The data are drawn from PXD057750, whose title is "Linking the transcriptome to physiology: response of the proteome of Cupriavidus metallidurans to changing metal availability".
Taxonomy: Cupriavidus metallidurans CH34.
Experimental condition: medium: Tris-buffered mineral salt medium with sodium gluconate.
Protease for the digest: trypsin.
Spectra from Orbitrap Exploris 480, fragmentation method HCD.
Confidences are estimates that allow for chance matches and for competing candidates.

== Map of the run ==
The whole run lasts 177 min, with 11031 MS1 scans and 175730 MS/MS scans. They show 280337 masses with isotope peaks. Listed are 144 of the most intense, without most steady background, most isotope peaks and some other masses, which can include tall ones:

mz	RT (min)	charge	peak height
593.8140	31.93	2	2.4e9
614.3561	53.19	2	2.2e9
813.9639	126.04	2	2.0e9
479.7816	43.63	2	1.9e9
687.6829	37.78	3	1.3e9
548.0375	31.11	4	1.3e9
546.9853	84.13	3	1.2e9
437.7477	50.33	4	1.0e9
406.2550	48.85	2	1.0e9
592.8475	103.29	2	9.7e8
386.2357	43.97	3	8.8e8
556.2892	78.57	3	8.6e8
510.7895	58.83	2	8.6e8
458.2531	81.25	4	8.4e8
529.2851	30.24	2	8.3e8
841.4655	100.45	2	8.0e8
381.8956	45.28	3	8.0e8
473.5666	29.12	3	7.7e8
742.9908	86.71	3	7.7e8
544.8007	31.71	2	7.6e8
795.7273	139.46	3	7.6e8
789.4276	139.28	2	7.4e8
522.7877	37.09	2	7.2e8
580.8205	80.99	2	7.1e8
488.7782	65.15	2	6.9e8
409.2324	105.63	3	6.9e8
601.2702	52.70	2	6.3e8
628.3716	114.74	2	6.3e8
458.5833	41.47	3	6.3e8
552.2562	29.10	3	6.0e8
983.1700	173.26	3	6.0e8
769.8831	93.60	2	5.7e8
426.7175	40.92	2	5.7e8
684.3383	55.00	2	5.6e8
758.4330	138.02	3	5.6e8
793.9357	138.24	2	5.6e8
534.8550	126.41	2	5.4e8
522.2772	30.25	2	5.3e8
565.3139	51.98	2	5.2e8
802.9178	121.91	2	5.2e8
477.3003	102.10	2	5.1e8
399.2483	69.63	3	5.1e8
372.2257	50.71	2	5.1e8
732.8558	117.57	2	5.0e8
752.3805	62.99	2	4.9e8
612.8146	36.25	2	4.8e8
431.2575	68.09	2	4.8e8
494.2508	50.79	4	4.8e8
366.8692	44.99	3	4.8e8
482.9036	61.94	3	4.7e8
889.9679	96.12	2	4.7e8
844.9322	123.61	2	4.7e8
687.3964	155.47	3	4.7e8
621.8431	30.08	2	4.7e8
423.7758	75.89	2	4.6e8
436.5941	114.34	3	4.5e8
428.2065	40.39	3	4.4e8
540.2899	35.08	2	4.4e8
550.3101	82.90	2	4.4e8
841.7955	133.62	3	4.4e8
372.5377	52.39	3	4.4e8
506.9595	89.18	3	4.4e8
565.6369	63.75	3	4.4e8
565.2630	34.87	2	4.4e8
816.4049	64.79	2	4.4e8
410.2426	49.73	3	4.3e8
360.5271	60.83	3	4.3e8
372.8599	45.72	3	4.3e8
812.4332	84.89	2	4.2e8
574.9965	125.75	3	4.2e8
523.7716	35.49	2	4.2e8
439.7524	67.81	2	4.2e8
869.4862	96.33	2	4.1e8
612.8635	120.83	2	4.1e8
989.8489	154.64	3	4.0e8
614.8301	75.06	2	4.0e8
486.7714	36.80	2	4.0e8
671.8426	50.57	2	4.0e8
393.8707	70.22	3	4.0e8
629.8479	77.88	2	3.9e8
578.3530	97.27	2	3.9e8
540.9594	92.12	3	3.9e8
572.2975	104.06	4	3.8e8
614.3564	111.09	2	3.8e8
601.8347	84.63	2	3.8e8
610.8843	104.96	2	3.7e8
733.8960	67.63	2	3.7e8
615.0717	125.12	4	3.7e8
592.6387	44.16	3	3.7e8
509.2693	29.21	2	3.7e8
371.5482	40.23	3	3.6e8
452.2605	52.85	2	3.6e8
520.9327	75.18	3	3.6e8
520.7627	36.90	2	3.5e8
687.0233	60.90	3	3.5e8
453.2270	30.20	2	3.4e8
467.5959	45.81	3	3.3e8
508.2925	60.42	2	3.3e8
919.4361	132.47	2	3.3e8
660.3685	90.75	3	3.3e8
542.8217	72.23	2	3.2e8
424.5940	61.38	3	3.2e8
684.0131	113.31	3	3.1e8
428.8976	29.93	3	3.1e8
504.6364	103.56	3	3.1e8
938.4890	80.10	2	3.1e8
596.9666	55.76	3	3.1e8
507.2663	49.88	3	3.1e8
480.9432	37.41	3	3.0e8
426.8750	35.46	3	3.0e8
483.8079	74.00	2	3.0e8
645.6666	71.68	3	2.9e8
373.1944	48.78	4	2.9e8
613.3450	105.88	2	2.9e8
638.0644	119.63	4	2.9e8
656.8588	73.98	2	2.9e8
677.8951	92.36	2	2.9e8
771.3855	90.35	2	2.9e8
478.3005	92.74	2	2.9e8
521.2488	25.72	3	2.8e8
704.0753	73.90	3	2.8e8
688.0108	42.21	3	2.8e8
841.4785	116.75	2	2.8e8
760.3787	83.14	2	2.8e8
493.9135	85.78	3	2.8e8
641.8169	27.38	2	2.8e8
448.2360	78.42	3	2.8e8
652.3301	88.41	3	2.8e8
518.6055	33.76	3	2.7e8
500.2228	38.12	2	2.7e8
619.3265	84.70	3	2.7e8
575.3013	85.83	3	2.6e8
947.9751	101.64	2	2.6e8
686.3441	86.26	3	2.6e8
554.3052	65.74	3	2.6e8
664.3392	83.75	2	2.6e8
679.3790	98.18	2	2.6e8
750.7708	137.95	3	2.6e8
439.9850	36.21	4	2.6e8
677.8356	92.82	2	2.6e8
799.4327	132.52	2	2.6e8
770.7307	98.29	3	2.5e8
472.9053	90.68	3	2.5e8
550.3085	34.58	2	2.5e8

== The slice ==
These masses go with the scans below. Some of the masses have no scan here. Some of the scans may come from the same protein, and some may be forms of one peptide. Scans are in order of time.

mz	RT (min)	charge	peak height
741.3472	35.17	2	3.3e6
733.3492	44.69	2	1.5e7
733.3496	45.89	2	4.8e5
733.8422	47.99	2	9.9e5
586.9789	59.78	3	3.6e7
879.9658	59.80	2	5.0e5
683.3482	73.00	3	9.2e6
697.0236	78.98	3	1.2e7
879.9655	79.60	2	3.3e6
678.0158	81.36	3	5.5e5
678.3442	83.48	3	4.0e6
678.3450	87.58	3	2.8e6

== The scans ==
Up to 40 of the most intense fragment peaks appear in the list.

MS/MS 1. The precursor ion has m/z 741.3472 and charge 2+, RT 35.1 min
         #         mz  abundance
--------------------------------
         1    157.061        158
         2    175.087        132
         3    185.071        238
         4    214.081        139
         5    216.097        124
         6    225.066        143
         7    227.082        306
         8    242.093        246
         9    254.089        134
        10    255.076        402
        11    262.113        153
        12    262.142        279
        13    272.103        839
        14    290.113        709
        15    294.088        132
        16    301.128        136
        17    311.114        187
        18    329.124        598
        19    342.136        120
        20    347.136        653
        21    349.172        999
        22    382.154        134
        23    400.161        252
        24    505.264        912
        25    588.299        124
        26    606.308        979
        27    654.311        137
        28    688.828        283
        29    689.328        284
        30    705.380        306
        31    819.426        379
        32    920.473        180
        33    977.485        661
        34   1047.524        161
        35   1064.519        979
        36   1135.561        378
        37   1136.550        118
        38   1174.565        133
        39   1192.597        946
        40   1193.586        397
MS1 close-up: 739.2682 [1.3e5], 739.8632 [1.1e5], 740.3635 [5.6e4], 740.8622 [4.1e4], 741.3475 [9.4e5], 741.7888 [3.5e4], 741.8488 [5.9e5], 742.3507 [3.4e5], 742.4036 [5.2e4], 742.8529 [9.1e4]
Assigned peaks:
* 262.142 = y2 +DK
* 349.172 = y3 +S
* 505.264 = y5 +GV
* 606.308 = y6 +T
* 705.380 = y7 +V
* 819.426 = y8 +N
* 920.473 = y9 +T
* 977.485 = y10 +G
* 1064.519 = y11 +S
* 1135.561 = y12 +A
* 1192.597 = y13 +G
* 290.113 = b2 +SW[Oxidation]
* 347.136 = b3 +G
* 588.299 = y6-H2O
* 1174.565 = y13-H2O
* 688.828 = y14-H2O²⁺
* 689.328 = y14-NH3²⁺
* 272.103 = b2-H2O
* 329.124 = b3-H2O
* 400.161 = b4-H2O
* 216.097 = internal TN
Putative IDs:
#1 SW[Oxidation]GASGTNVTGVSDK: 0.75
#2 anything else: 0.25
Protein: ABC transporter, periplasmic substrate-binding protein (Rmet_1211, Q1LP29), if the peptide is right

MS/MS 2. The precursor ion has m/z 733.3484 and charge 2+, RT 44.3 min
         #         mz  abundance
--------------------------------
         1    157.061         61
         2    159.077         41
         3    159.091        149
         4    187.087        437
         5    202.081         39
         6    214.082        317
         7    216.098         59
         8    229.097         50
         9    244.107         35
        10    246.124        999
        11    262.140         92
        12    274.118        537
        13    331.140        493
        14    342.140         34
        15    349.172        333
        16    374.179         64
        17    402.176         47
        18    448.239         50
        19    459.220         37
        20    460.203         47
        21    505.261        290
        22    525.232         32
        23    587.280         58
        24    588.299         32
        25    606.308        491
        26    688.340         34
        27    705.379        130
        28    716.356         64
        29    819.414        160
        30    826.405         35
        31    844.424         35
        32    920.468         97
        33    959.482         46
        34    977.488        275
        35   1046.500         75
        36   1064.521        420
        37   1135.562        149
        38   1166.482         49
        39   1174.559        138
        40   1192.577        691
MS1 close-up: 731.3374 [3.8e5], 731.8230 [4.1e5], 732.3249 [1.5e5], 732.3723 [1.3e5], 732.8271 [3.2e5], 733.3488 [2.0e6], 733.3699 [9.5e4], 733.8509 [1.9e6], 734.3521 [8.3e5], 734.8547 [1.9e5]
Assigned peaks:
* 262.140 = y2 +DK
* 349.172 = y3 +S
* 448.239 = y4 +V
* 505.261 = y5 +G
* 606.308 = y6 +T
* 705.379 = y7 +V
* 819.414 = y8 +N
* 920.468 = y9 +T
* 977.488 = y10 +G
* 1064.521 = y11 +S
* 1135.562 = y12 +A
* 1192.577 = y13 +G
* 274.118 = b2 +SW
* 331.140 = b3 +G
* 402.176 = b4 +A
* 588.299 = y6-H2O
* 959.482 = y10-H2O
* 1046.500 = y11-H2O
* 1174.559 = y13-H2O
* 246.124 = a2
* 374.179 = a4
* 159.077 = internal AS
* 216.098 = internal TN
* 244.107 = internal WG
* 159.091 = Imm-W
Putative IDs:
#1 SWGASGTNVTGVSDK: 0.99
Protein: ABC transporter, periplasmic substrate-binding protein (Rmet_1211, Q1LP29)

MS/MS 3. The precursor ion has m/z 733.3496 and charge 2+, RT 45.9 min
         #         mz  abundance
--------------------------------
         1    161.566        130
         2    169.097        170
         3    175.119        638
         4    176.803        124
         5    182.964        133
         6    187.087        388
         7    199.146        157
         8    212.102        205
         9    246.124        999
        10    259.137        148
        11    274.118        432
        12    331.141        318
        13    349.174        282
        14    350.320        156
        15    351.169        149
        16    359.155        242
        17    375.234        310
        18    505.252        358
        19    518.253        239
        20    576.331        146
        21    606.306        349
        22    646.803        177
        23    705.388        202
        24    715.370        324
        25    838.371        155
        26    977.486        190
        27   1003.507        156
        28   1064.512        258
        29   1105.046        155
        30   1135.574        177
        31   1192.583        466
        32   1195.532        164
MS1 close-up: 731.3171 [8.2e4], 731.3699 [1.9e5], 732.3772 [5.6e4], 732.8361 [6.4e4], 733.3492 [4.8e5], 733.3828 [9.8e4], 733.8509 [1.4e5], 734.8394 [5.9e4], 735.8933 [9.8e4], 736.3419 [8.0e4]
Same precursor as scan 2, but 2 min later. Recurring here: scan 2's y3, y5, y6, y7, y10, y11, y12 and y13.
Assigned peaks:
* 349.174 = y3 +SDK
* 505.252 = y5 +GV
* 606.306 = y6 +T
* 705.388 = y7 +V
* 977.486 = y10 +GTN
* 1064.512 = y11 +S
* 1135.574 = y12 +A
* 1192.583 = y13 +G
* 274.118 = b2 +SW
* 331.141 = b3 +G
* 246.124 = a2
* 359.155 = internal GVSD
Putative IDs:
#1 SWGASGTNVTGVSDK: 0.99
Protein: ABC transporter, periplasmic substrate-binding protein (Rmet_1211, Q1LP29)

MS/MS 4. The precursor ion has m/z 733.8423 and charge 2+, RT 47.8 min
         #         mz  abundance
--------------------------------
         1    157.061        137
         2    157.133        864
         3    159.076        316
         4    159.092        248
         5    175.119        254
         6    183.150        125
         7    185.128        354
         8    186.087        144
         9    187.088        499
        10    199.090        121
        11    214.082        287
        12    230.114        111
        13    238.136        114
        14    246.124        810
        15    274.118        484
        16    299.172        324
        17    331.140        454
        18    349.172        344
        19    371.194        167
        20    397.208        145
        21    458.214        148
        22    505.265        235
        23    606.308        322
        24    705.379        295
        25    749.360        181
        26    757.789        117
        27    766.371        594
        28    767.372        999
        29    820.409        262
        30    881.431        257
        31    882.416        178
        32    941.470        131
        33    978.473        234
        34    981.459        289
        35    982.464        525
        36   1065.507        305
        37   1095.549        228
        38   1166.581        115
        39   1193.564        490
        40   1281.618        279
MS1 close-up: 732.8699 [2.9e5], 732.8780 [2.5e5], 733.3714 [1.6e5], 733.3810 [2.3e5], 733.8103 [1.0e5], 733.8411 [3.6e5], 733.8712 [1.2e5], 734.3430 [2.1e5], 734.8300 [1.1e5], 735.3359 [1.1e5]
Relative to scan 3, this peptide measures about 0.99 Da heavier. Shared peaks include scan 3's b2, b3, y3, y5, y6 and y7. Moved by the same mass: that scan's y10 to 978.473, y11 to 1065.507, y13 to 1193.564.
Assigned peaks:
* 349.172 = y3 +SDK
* 505.265 = y5 +GV
* 606.308 = y6 +T
* 705.379 = y7 +V
* 820.409 = y8 +N[Deamidated]
* 978.473 = y10 +GT
* 1065.507 = y11 +S
* 1193.564 = y13 +GA
* 274.118 = b2 +SW
* 331.140 = b3 +G
* 246.124 = a2
* 159.092 = Imm-W
Putative IDs:
#1 SWGASGTN[Deamidated]VTGVSDK: 0.99
Protein: ABC transporter, periplasmic substrate-binding protein (Rmet_1211, Q1LP29)

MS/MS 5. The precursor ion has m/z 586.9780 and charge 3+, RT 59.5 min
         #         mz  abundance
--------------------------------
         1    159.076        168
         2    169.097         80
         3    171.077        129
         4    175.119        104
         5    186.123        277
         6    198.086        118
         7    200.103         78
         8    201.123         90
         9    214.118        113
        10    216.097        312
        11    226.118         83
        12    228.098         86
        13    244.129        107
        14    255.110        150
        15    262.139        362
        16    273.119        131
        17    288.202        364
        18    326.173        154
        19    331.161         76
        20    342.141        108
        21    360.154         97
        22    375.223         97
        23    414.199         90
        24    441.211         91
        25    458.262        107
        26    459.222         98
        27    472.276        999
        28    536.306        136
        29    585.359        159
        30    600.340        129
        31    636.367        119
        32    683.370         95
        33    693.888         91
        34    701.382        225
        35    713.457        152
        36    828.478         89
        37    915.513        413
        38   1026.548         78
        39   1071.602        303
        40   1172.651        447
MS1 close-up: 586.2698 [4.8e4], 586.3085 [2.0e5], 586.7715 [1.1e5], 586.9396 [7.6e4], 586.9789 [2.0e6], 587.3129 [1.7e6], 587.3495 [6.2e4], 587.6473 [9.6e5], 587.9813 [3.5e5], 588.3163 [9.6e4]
Assigned peaks:
* 262.139 = y2 +DK
* 375.223 = y3 +L
* 472.276 = y4 +P
* 585.359 = y5 +L
* 713.457 = y6 +K
* 828.478 = y7 +D
* 915.513 = y8 +S
* 458.262 = y8²⁺
* 1071.602 = y10 +GV
* 536.306 = y10²⁺
* 1172.651 = y11 +T
* 636.367 = y12²⁺ +V
* 216.097 = b3 +GAS
* 273.119 = b4 +G
* 244.129 = y2-H2O
* 198.086 = b3-H2O
* 255.110 = b4-H2O
* 159.076 = internal AS
* 186.123 = internal NV-CO
* 201.123 = internal VT
* 214.118 = internal NV
* 326.173 = internal PLD
* 331.161 = internal SDK
* 360.154 = internal SGTN
Putative IDs:
#1 GASGTNVTGVSDKLPLDK: 0.99
Protein: ABC transporter, periplasmic substrate-binding protein (Rmet_1211, Q1LP29)

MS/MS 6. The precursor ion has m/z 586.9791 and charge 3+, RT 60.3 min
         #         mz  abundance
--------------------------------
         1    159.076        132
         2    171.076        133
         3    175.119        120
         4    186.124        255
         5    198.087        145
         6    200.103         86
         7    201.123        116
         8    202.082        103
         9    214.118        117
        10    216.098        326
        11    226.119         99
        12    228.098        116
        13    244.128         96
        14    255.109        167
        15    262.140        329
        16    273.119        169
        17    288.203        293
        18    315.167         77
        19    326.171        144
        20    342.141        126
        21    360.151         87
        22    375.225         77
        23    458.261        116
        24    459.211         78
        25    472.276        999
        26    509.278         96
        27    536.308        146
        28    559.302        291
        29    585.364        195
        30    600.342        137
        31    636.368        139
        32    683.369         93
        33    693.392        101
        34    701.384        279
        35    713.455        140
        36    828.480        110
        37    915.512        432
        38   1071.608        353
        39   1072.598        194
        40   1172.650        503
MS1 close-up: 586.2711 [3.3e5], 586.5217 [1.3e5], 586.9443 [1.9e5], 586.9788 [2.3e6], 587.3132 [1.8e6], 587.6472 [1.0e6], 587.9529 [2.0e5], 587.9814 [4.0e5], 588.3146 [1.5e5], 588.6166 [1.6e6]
Same precursor as scan 5. Recurring here: scan 5's y6, y7, y8, y8²⁺, y10, y10²⁺, y11 and y12²⁺.
Assigned peaks:
* 262.140 = y2 +DK
* 375.225 = y3 +L
* 472.276 = y4 +P
* 585.364 = y5 +L
* 713.455 = y6 +K
* 828.480 = y7 +D
* 915.512 = y8 +S
* 458.261 = y8²⁺
* 1071.608 = y10 +GV
* 536.308 = y10²⁺
* 1172.650 = y11 +T
* 636.368 = y12²⁺ +V
* 693.392 = y13²⁺ +N
* 216.098 = b3 +GAS
* 273.119 = b4 +G
* 244.128 = y2-H2O
* 198.087 = b3-H2O
* 255.109 = b4-H2O
* 159.076 = internal AS
* 186.124 = internal NV-CO
* 201.123 = internal VT
* 214.118 = internal NV
* 315.167 = internal TNV
* 326.171 = internal PLD
* 360.151 = internal SGTN
Putative IDs:
#1 GASGTNVTGVSDKLPLDK: 0.99
Protein: ABC transporter, periplasmic substrate-binding protein (Rmet_1211, Q1LP29)

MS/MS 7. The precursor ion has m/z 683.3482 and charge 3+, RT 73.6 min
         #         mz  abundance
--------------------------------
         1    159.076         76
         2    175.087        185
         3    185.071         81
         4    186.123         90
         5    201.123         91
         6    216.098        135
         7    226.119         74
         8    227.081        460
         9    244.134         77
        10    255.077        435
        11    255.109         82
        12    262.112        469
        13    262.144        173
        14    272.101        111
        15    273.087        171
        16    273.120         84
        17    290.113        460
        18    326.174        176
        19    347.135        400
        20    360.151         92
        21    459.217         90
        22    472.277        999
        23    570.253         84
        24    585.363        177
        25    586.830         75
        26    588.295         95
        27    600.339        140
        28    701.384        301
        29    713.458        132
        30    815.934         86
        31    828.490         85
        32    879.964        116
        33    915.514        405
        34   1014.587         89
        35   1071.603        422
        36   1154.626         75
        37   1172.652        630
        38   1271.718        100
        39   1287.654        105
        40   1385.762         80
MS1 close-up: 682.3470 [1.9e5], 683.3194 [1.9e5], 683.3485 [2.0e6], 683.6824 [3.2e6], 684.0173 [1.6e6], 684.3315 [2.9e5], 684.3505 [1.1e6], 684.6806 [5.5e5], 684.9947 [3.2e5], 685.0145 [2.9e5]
Relative to scan 6, the neutral mass is about 289.11 Da heavier. The peaks in common include that scan's y4, y5, y6, y7, y8, y10 and y11.
Assigned peaks:
* 472.277 = y4
* 585.363 = y5 +L
* 713.458 = y6 +K
* 828.490 = y7 +D
* 915.514 = y8 +S
* 1014.587 = y9 +V
* 1071.603 = y10 +G
* 1172.652 = y11 +T
* 586.830 = y11²⁺
* 1271.718 = y12 +V
* 1385.762 = y13 +N
* 815.934 = y16²⁺ +SGT
* 879.964 = y18²⁺ +GA
* 290.113 = b2 +SW[Oxidation]
* 347.135 = b3 +G
* 272.101 = b2-H2O
* 159.076 = internal AS
* 201.123 = internal VT
* 216.098 = internal TN
* 255.109 = internal GTN-H2O
* 273.120 = internal GTN
* 360.151 = internal SGTN
Putative IDs:
#1 SW[Oxidation]GASGTNVTGVSDKLPLDK: 0.75
#2 anything else: 0.25
Protein: ABC transporter, periplasmic substrate-binding protein (Rmet_1211, Q1LP29), if the peptide is right

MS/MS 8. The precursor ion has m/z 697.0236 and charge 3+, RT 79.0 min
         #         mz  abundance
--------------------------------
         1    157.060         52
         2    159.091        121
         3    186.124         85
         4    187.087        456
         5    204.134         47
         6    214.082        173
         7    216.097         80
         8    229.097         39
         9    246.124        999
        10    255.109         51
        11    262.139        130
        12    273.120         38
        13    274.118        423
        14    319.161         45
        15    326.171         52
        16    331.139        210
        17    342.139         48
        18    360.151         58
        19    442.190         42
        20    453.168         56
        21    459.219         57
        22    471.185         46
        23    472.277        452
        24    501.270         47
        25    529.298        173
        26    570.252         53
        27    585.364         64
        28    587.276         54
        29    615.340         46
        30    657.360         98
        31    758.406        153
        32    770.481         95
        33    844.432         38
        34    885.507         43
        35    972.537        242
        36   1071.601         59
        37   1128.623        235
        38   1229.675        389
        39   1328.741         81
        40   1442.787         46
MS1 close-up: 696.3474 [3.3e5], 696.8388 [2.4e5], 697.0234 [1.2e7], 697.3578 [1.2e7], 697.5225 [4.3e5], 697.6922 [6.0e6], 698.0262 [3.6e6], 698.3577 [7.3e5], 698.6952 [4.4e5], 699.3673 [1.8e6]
Compared with scan 6, this peptide measures about 330.13 Da heavier. Shared peaks include scan 6's y2, y4 and y5.
Assigned peaks:
* 262.139 = y2 +DK
* 472.277 = y4 +PL
* 585.364 = y5 +L
* 770.481 = y6 +K[Carbamidomethyl]
* 885.507 = y7 +D
* 972.537 = y8 +S
* 1071.601 = y9 +V
* 1128.623 = y10 +G
* 1229.675 = y11 +T
* 615.340 = y11²⁺
* 1328.741 = y12 +V
* 1442.787 = y13 +N
* 274.118 = b2 +SW
* 331.139 = b3 +G
* 246.124 = a2
* 216.097 = internal TN
* 255.109 = internal GTN-H2O
* 273.120 = internal GTN
* 326.171 = internal PLD
* 360.151 = internal SGTN
* 501.270 = internal SDK[Carbamidomethyl]L
* 159.091 = Imm-W
Putative IDs:
#1 SWGASGTNVTGVSDK[Carbamidomethyl]LPLDK: 0.65
#2 SWGASGTNVTGVSDKLPLDK[Carbamidomethyl]: 0.05
#3 anything else: 0.30
The peaks do not settle the modification site.
Protein: ABC transporter, periplasmic substrate-binding protein (Rmet_1211, Q1LP29), if the peptide is right

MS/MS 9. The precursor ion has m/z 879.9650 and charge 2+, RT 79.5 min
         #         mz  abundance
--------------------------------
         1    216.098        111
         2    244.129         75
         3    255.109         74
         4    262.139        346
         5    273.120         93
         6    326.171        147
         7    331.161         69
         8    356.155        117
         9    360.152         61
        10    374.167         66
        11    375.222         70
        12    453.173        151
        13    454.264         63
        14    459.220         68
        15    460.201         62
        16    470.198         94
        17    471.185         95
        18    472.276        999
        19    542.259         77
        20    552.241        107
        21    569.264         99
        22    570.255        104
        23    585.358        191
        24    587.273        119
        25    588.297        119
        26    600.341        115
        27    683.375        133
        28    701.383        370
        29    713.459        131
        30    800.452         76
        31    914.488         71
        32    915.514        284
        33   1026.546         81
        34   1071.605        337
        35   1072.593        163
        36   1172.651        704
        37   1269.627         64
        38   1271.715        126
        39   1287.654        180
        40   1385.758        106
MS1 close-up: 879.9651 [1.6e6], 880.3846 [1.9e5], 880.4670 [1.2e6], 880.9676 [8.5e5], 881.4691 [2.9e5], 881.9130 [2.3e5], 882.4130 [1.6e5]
Same neutral mass as scan 6, at another charge, but 19 min later. The peaks in common include that scan's y2, y3, y4, y5, y6, y8, y10 and y11.
Assigned peaks:
* 262.139 = y2 +DK
* 375.222 = y3 +L
* 472.276 = y4 +P
* 585.358 = y5 +L
* 713.459 = y6 +K
* 915.514 = y8 +SD
* 1071.605 = y10 +GV
* 1172.651 = y11 +T
* 1271.715 = y12 +V
* 1385.758 = y13 +N
* 216.098 = b3 +GAS
* 273.120 = b4 +G
* 374.167 = b5 +T
* 587.273 = b7 +NV
* 1287.654 = b14
* 244.129 = y2-H2O
* 454.264 = y4-H2O
* 255.109 = b4-H2O
* 356.155 = b5-H2O
* 470.198 = b6-H2O
* 471.185 = b6-NH3
* 569.264 = b7-H2O
* 570.255 = b7-NH3
* 1269.627 = b14-H2O
* 326.171 = internal PLD
* 331.161 = internal SDK
* 360.152 = internal SGTN
Putative IDs:
#1 GASGTNVTGVSDKLPLDK: 0.99
Protein: ABC transporter, periplasmic substrate-binding protein (Rmet_1211, Q1LP29)

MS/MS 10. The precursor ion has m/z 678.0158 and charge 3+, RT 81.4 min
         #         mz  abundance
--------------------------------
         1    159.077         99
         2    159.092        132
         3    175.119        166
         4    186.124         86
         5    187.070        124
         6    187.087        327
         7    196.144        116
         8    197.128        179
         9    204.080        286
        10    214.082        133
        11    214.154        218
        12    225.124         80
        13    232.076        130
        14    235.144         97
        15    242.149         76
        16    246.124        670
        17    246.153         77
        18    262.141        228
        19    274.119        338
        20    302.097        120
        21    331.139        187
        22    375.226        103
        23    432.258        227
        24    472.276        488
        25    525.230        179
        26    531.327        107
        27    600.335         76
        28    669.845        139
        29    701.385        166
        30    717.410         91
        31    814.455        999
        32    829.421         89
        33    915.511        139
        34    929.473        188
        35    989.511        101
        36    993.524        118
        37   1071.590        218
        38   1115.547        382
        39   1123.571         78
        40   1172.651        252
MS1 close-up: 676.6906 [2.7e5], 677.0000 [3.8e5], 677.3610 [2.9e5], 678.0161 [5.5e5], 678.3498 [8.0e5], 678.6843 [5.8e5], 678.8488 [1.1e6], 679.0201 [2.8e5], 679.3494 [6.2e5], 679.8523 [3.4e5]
Against scan 6, this peptide measures about 273.11 Da heavier. The peaks in common include scan 6's y2, y3, y4, y8, y10 and y11.
Assigned peaks:
* 262.141 = y2 +DK
* 375.226 = y3 +L
* 472.276 = y4 +P
* 915.511 = y8
* 1071.590 = y10 +GV
* 1172.651 = y11 +T
* 274.119 = b2 +SW
* 331.139 = b3 +G
* 829.421 = b17²⁺
* 246.124 = a2
* 159.092 = Imm-W
Putative IDs:
#1 SWGASGTNVTGVSDKLPLDK: 0.90
Protein: ABC transporter, periplasmic substrate-binding protein (Rmet_1211, Q1LP29)
Probably co-isolated: QLGEDPWVGISR (2+), giving y1 175.119, b2 242.149, y4 432.258, y5 531.327, y7 814.455, y10 1115.547

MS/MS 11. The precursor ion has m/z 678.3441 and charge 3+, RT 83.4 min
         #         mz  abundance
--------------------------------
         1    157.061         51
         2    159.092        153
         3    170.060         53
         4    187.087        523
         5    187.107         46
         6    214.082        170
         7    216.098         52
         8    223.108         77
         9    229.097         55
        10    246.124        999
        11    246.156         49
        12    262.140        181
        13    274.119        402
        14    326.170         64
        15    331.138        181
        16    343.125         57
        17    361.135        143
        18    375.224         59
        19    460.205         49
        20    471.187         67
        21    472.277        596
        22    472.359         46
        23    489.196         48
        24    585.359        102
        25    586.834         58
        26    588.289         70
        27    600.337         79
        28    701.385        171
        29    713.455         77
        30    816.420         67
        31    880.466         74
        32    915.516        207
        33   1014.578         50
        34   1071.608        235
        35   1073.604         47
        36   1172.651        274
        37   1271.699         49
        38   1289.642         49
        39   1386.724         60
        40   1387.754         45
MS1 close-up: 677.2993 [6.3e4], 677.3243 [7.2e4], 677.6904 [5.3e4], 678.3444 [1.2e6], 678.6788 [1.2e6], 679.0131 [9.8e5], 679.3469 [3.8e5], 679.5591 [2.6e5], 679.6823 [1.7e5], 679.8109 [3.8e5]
Against scan 10, the neutral mass is about 0.98 Da heavier. The peaks in common include that scan's b2, b3, y2, y3, y4, y8, y10 and y11.
Assigned peaks:
* 262.140 = y2 +DK
* 375.224 = y3 +L
* 472.277 = y4 +P
* 585.359 = y5 +L
* 713.455 = y6 +K
* 915.516 = y8 +SD
* 1014.578 = y9 +V
* 1071.608 = y10 +G
* 1172.651 = y11 +T
* 586.834 = y11²⁺
* 1271.699 = y12 +V
* 1386.724 = y13 +N[Deamidated]
* 816.420 = y16²⁺ +SGT
* 880.466 = y18²⁺ +GA
* 274.119 = b2 +SW
* 331.138 = b3 +G
* 246.124 = a2
* 187.107 = internal VS
* 216.098 = internal GAS
* 326.170 = internal PLD
* 361.135 = internal SGTN[Deamidated]
* 159.092 = Imm-W
Putative IDs:
#1 SWGASGTN[Deamidated]VTGVSDKLPLDK: 0.95
Protein: ABC transporter, periplasmic substrate-binding protein (Rmet_1211, Q1LP29)

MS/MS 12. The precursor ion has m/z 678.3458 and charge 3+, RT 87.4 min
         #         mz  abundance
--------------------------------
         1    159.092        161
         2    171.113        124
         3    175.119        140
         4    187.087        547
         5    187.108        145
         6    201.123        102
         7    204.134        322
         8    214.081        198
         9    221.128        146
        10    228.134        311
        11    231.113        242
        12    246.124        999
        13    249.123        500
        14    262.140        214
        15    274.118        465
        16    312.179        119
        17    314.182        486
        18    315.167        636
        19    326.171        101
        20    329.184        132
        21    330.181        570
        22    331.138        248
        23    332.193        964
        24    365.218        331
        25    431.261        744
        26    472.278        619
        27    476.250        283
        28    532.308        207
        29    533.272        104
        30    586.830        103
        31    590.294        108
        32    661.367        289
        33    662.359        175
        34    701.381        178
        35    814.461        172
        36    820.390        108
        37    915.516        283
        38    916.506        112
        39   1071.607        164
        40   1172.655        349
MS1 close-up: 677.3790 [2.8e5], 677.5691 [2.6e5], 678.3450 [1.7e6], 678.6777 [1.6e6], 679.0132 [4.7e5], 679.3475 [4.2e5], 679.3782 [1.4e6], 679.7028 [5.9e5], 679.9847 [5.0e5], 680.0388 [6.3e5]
Same precursor as scan 11, but 4 min later. Shared peaks include that scan's b2, b3, y2, y4, y8, y10, y11 and y11²⁺.
Assigned peaks:
* 262.140 = y2 +DK
* 472.278 = y4 +PL
* 915.516 = y8
* 1071.607 = y10 +GV
* 1172.655 = y11 +T
* 586.830 = y11²⁺
* 274.118 = b2 +SW
* 331.138 = b3 +G
* 246.124 = a2
* 326.171 = internal PLD
* 159.092 = Imm-W
Putative IDs:
#1 SWGASGTN[Deamidated]VTGVSDKLPLDK: 0.80
#2 anything else: 0.20
Protein: ABC transporter, periplasmic substrate-binding protein (Rmet_1211, Q1LP29), if the peptide is right

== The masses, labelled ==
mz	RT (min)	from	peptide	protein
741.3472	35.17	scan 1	SW[Oxidation]GASGTNVTGVSDK (uncertain)	ABC transporter, periplasmic substrate-binding protein (Q1LP29), if the peptide is right
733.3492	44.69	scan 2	SWGASGTNVTGVSDK	ABC transporter, periplasmic substrate-binding protein (Q1LP29)
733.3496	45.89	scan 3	SWGASGTNVTGVSDK	ABC transporter, periplasmic substrate-binding protein (Q1LP29)
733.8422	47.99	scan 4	SWGASGTN[Deamidated]VTGVSDK	ABC transporter, periplasmic substrate-binding protein (Q1LP29)
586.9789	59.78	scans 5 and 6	GASGTNVTGVSDKLPLDK	ABC transporter, periplasmic substrate-binding protein (Q1LP29)
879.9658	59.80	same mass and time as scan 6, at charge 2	GASGTNVTGVSDKLPLDK	ABC transporter, periplasmic substrate-binding protein (Q1LP29)
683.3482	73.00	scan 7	SW[Oxidation]GASGTNVTGVSDKLPLDK (uncertain)	ABC transporter, periplasmic substrate-binding protein (Q1LP29), if the peptide is right
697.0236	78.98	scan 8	SWGASGTNVTGVSDK[Carbamidomethyl]LPLDK (uncertain)	ABC transporter, periplasmic substrate-binding protein (Q1LP29), if the peptide is right
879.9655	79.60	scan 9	GASGTNVTGVSDKLPLDK	ABC transporter, periplasmic substrate-binding protein (Q1LP29)
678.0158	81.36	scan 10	SWGASGTNVTGVSDKLPLDK	ABC transporter, periplasmic substrate-binding protein (Q1LP29)
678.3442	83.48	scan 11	SWGASGTN[Deamidated]VTGVSDKLPLDK	ABC transporter, periplasmic substrate-binding protein (Q1LP29)
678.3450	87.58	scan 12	SWGASGTN[Deamidated]VTGVSDKLPLDK (uncertain)	ABC transporter, periplasmic substrate-binding protein (Q1LP29), if the peptide is right

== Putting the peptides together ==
- Scans 2, 3, 4, 5, 6, 9, 10 and 11: 3 peptides of ABC transporter, periplasmic substrate-binding protein (Rmet_1211, Q1LP29). These scans cover residues 129-148 of its 323 residues. Scans 1, 7, 8 and 12 may belong here too.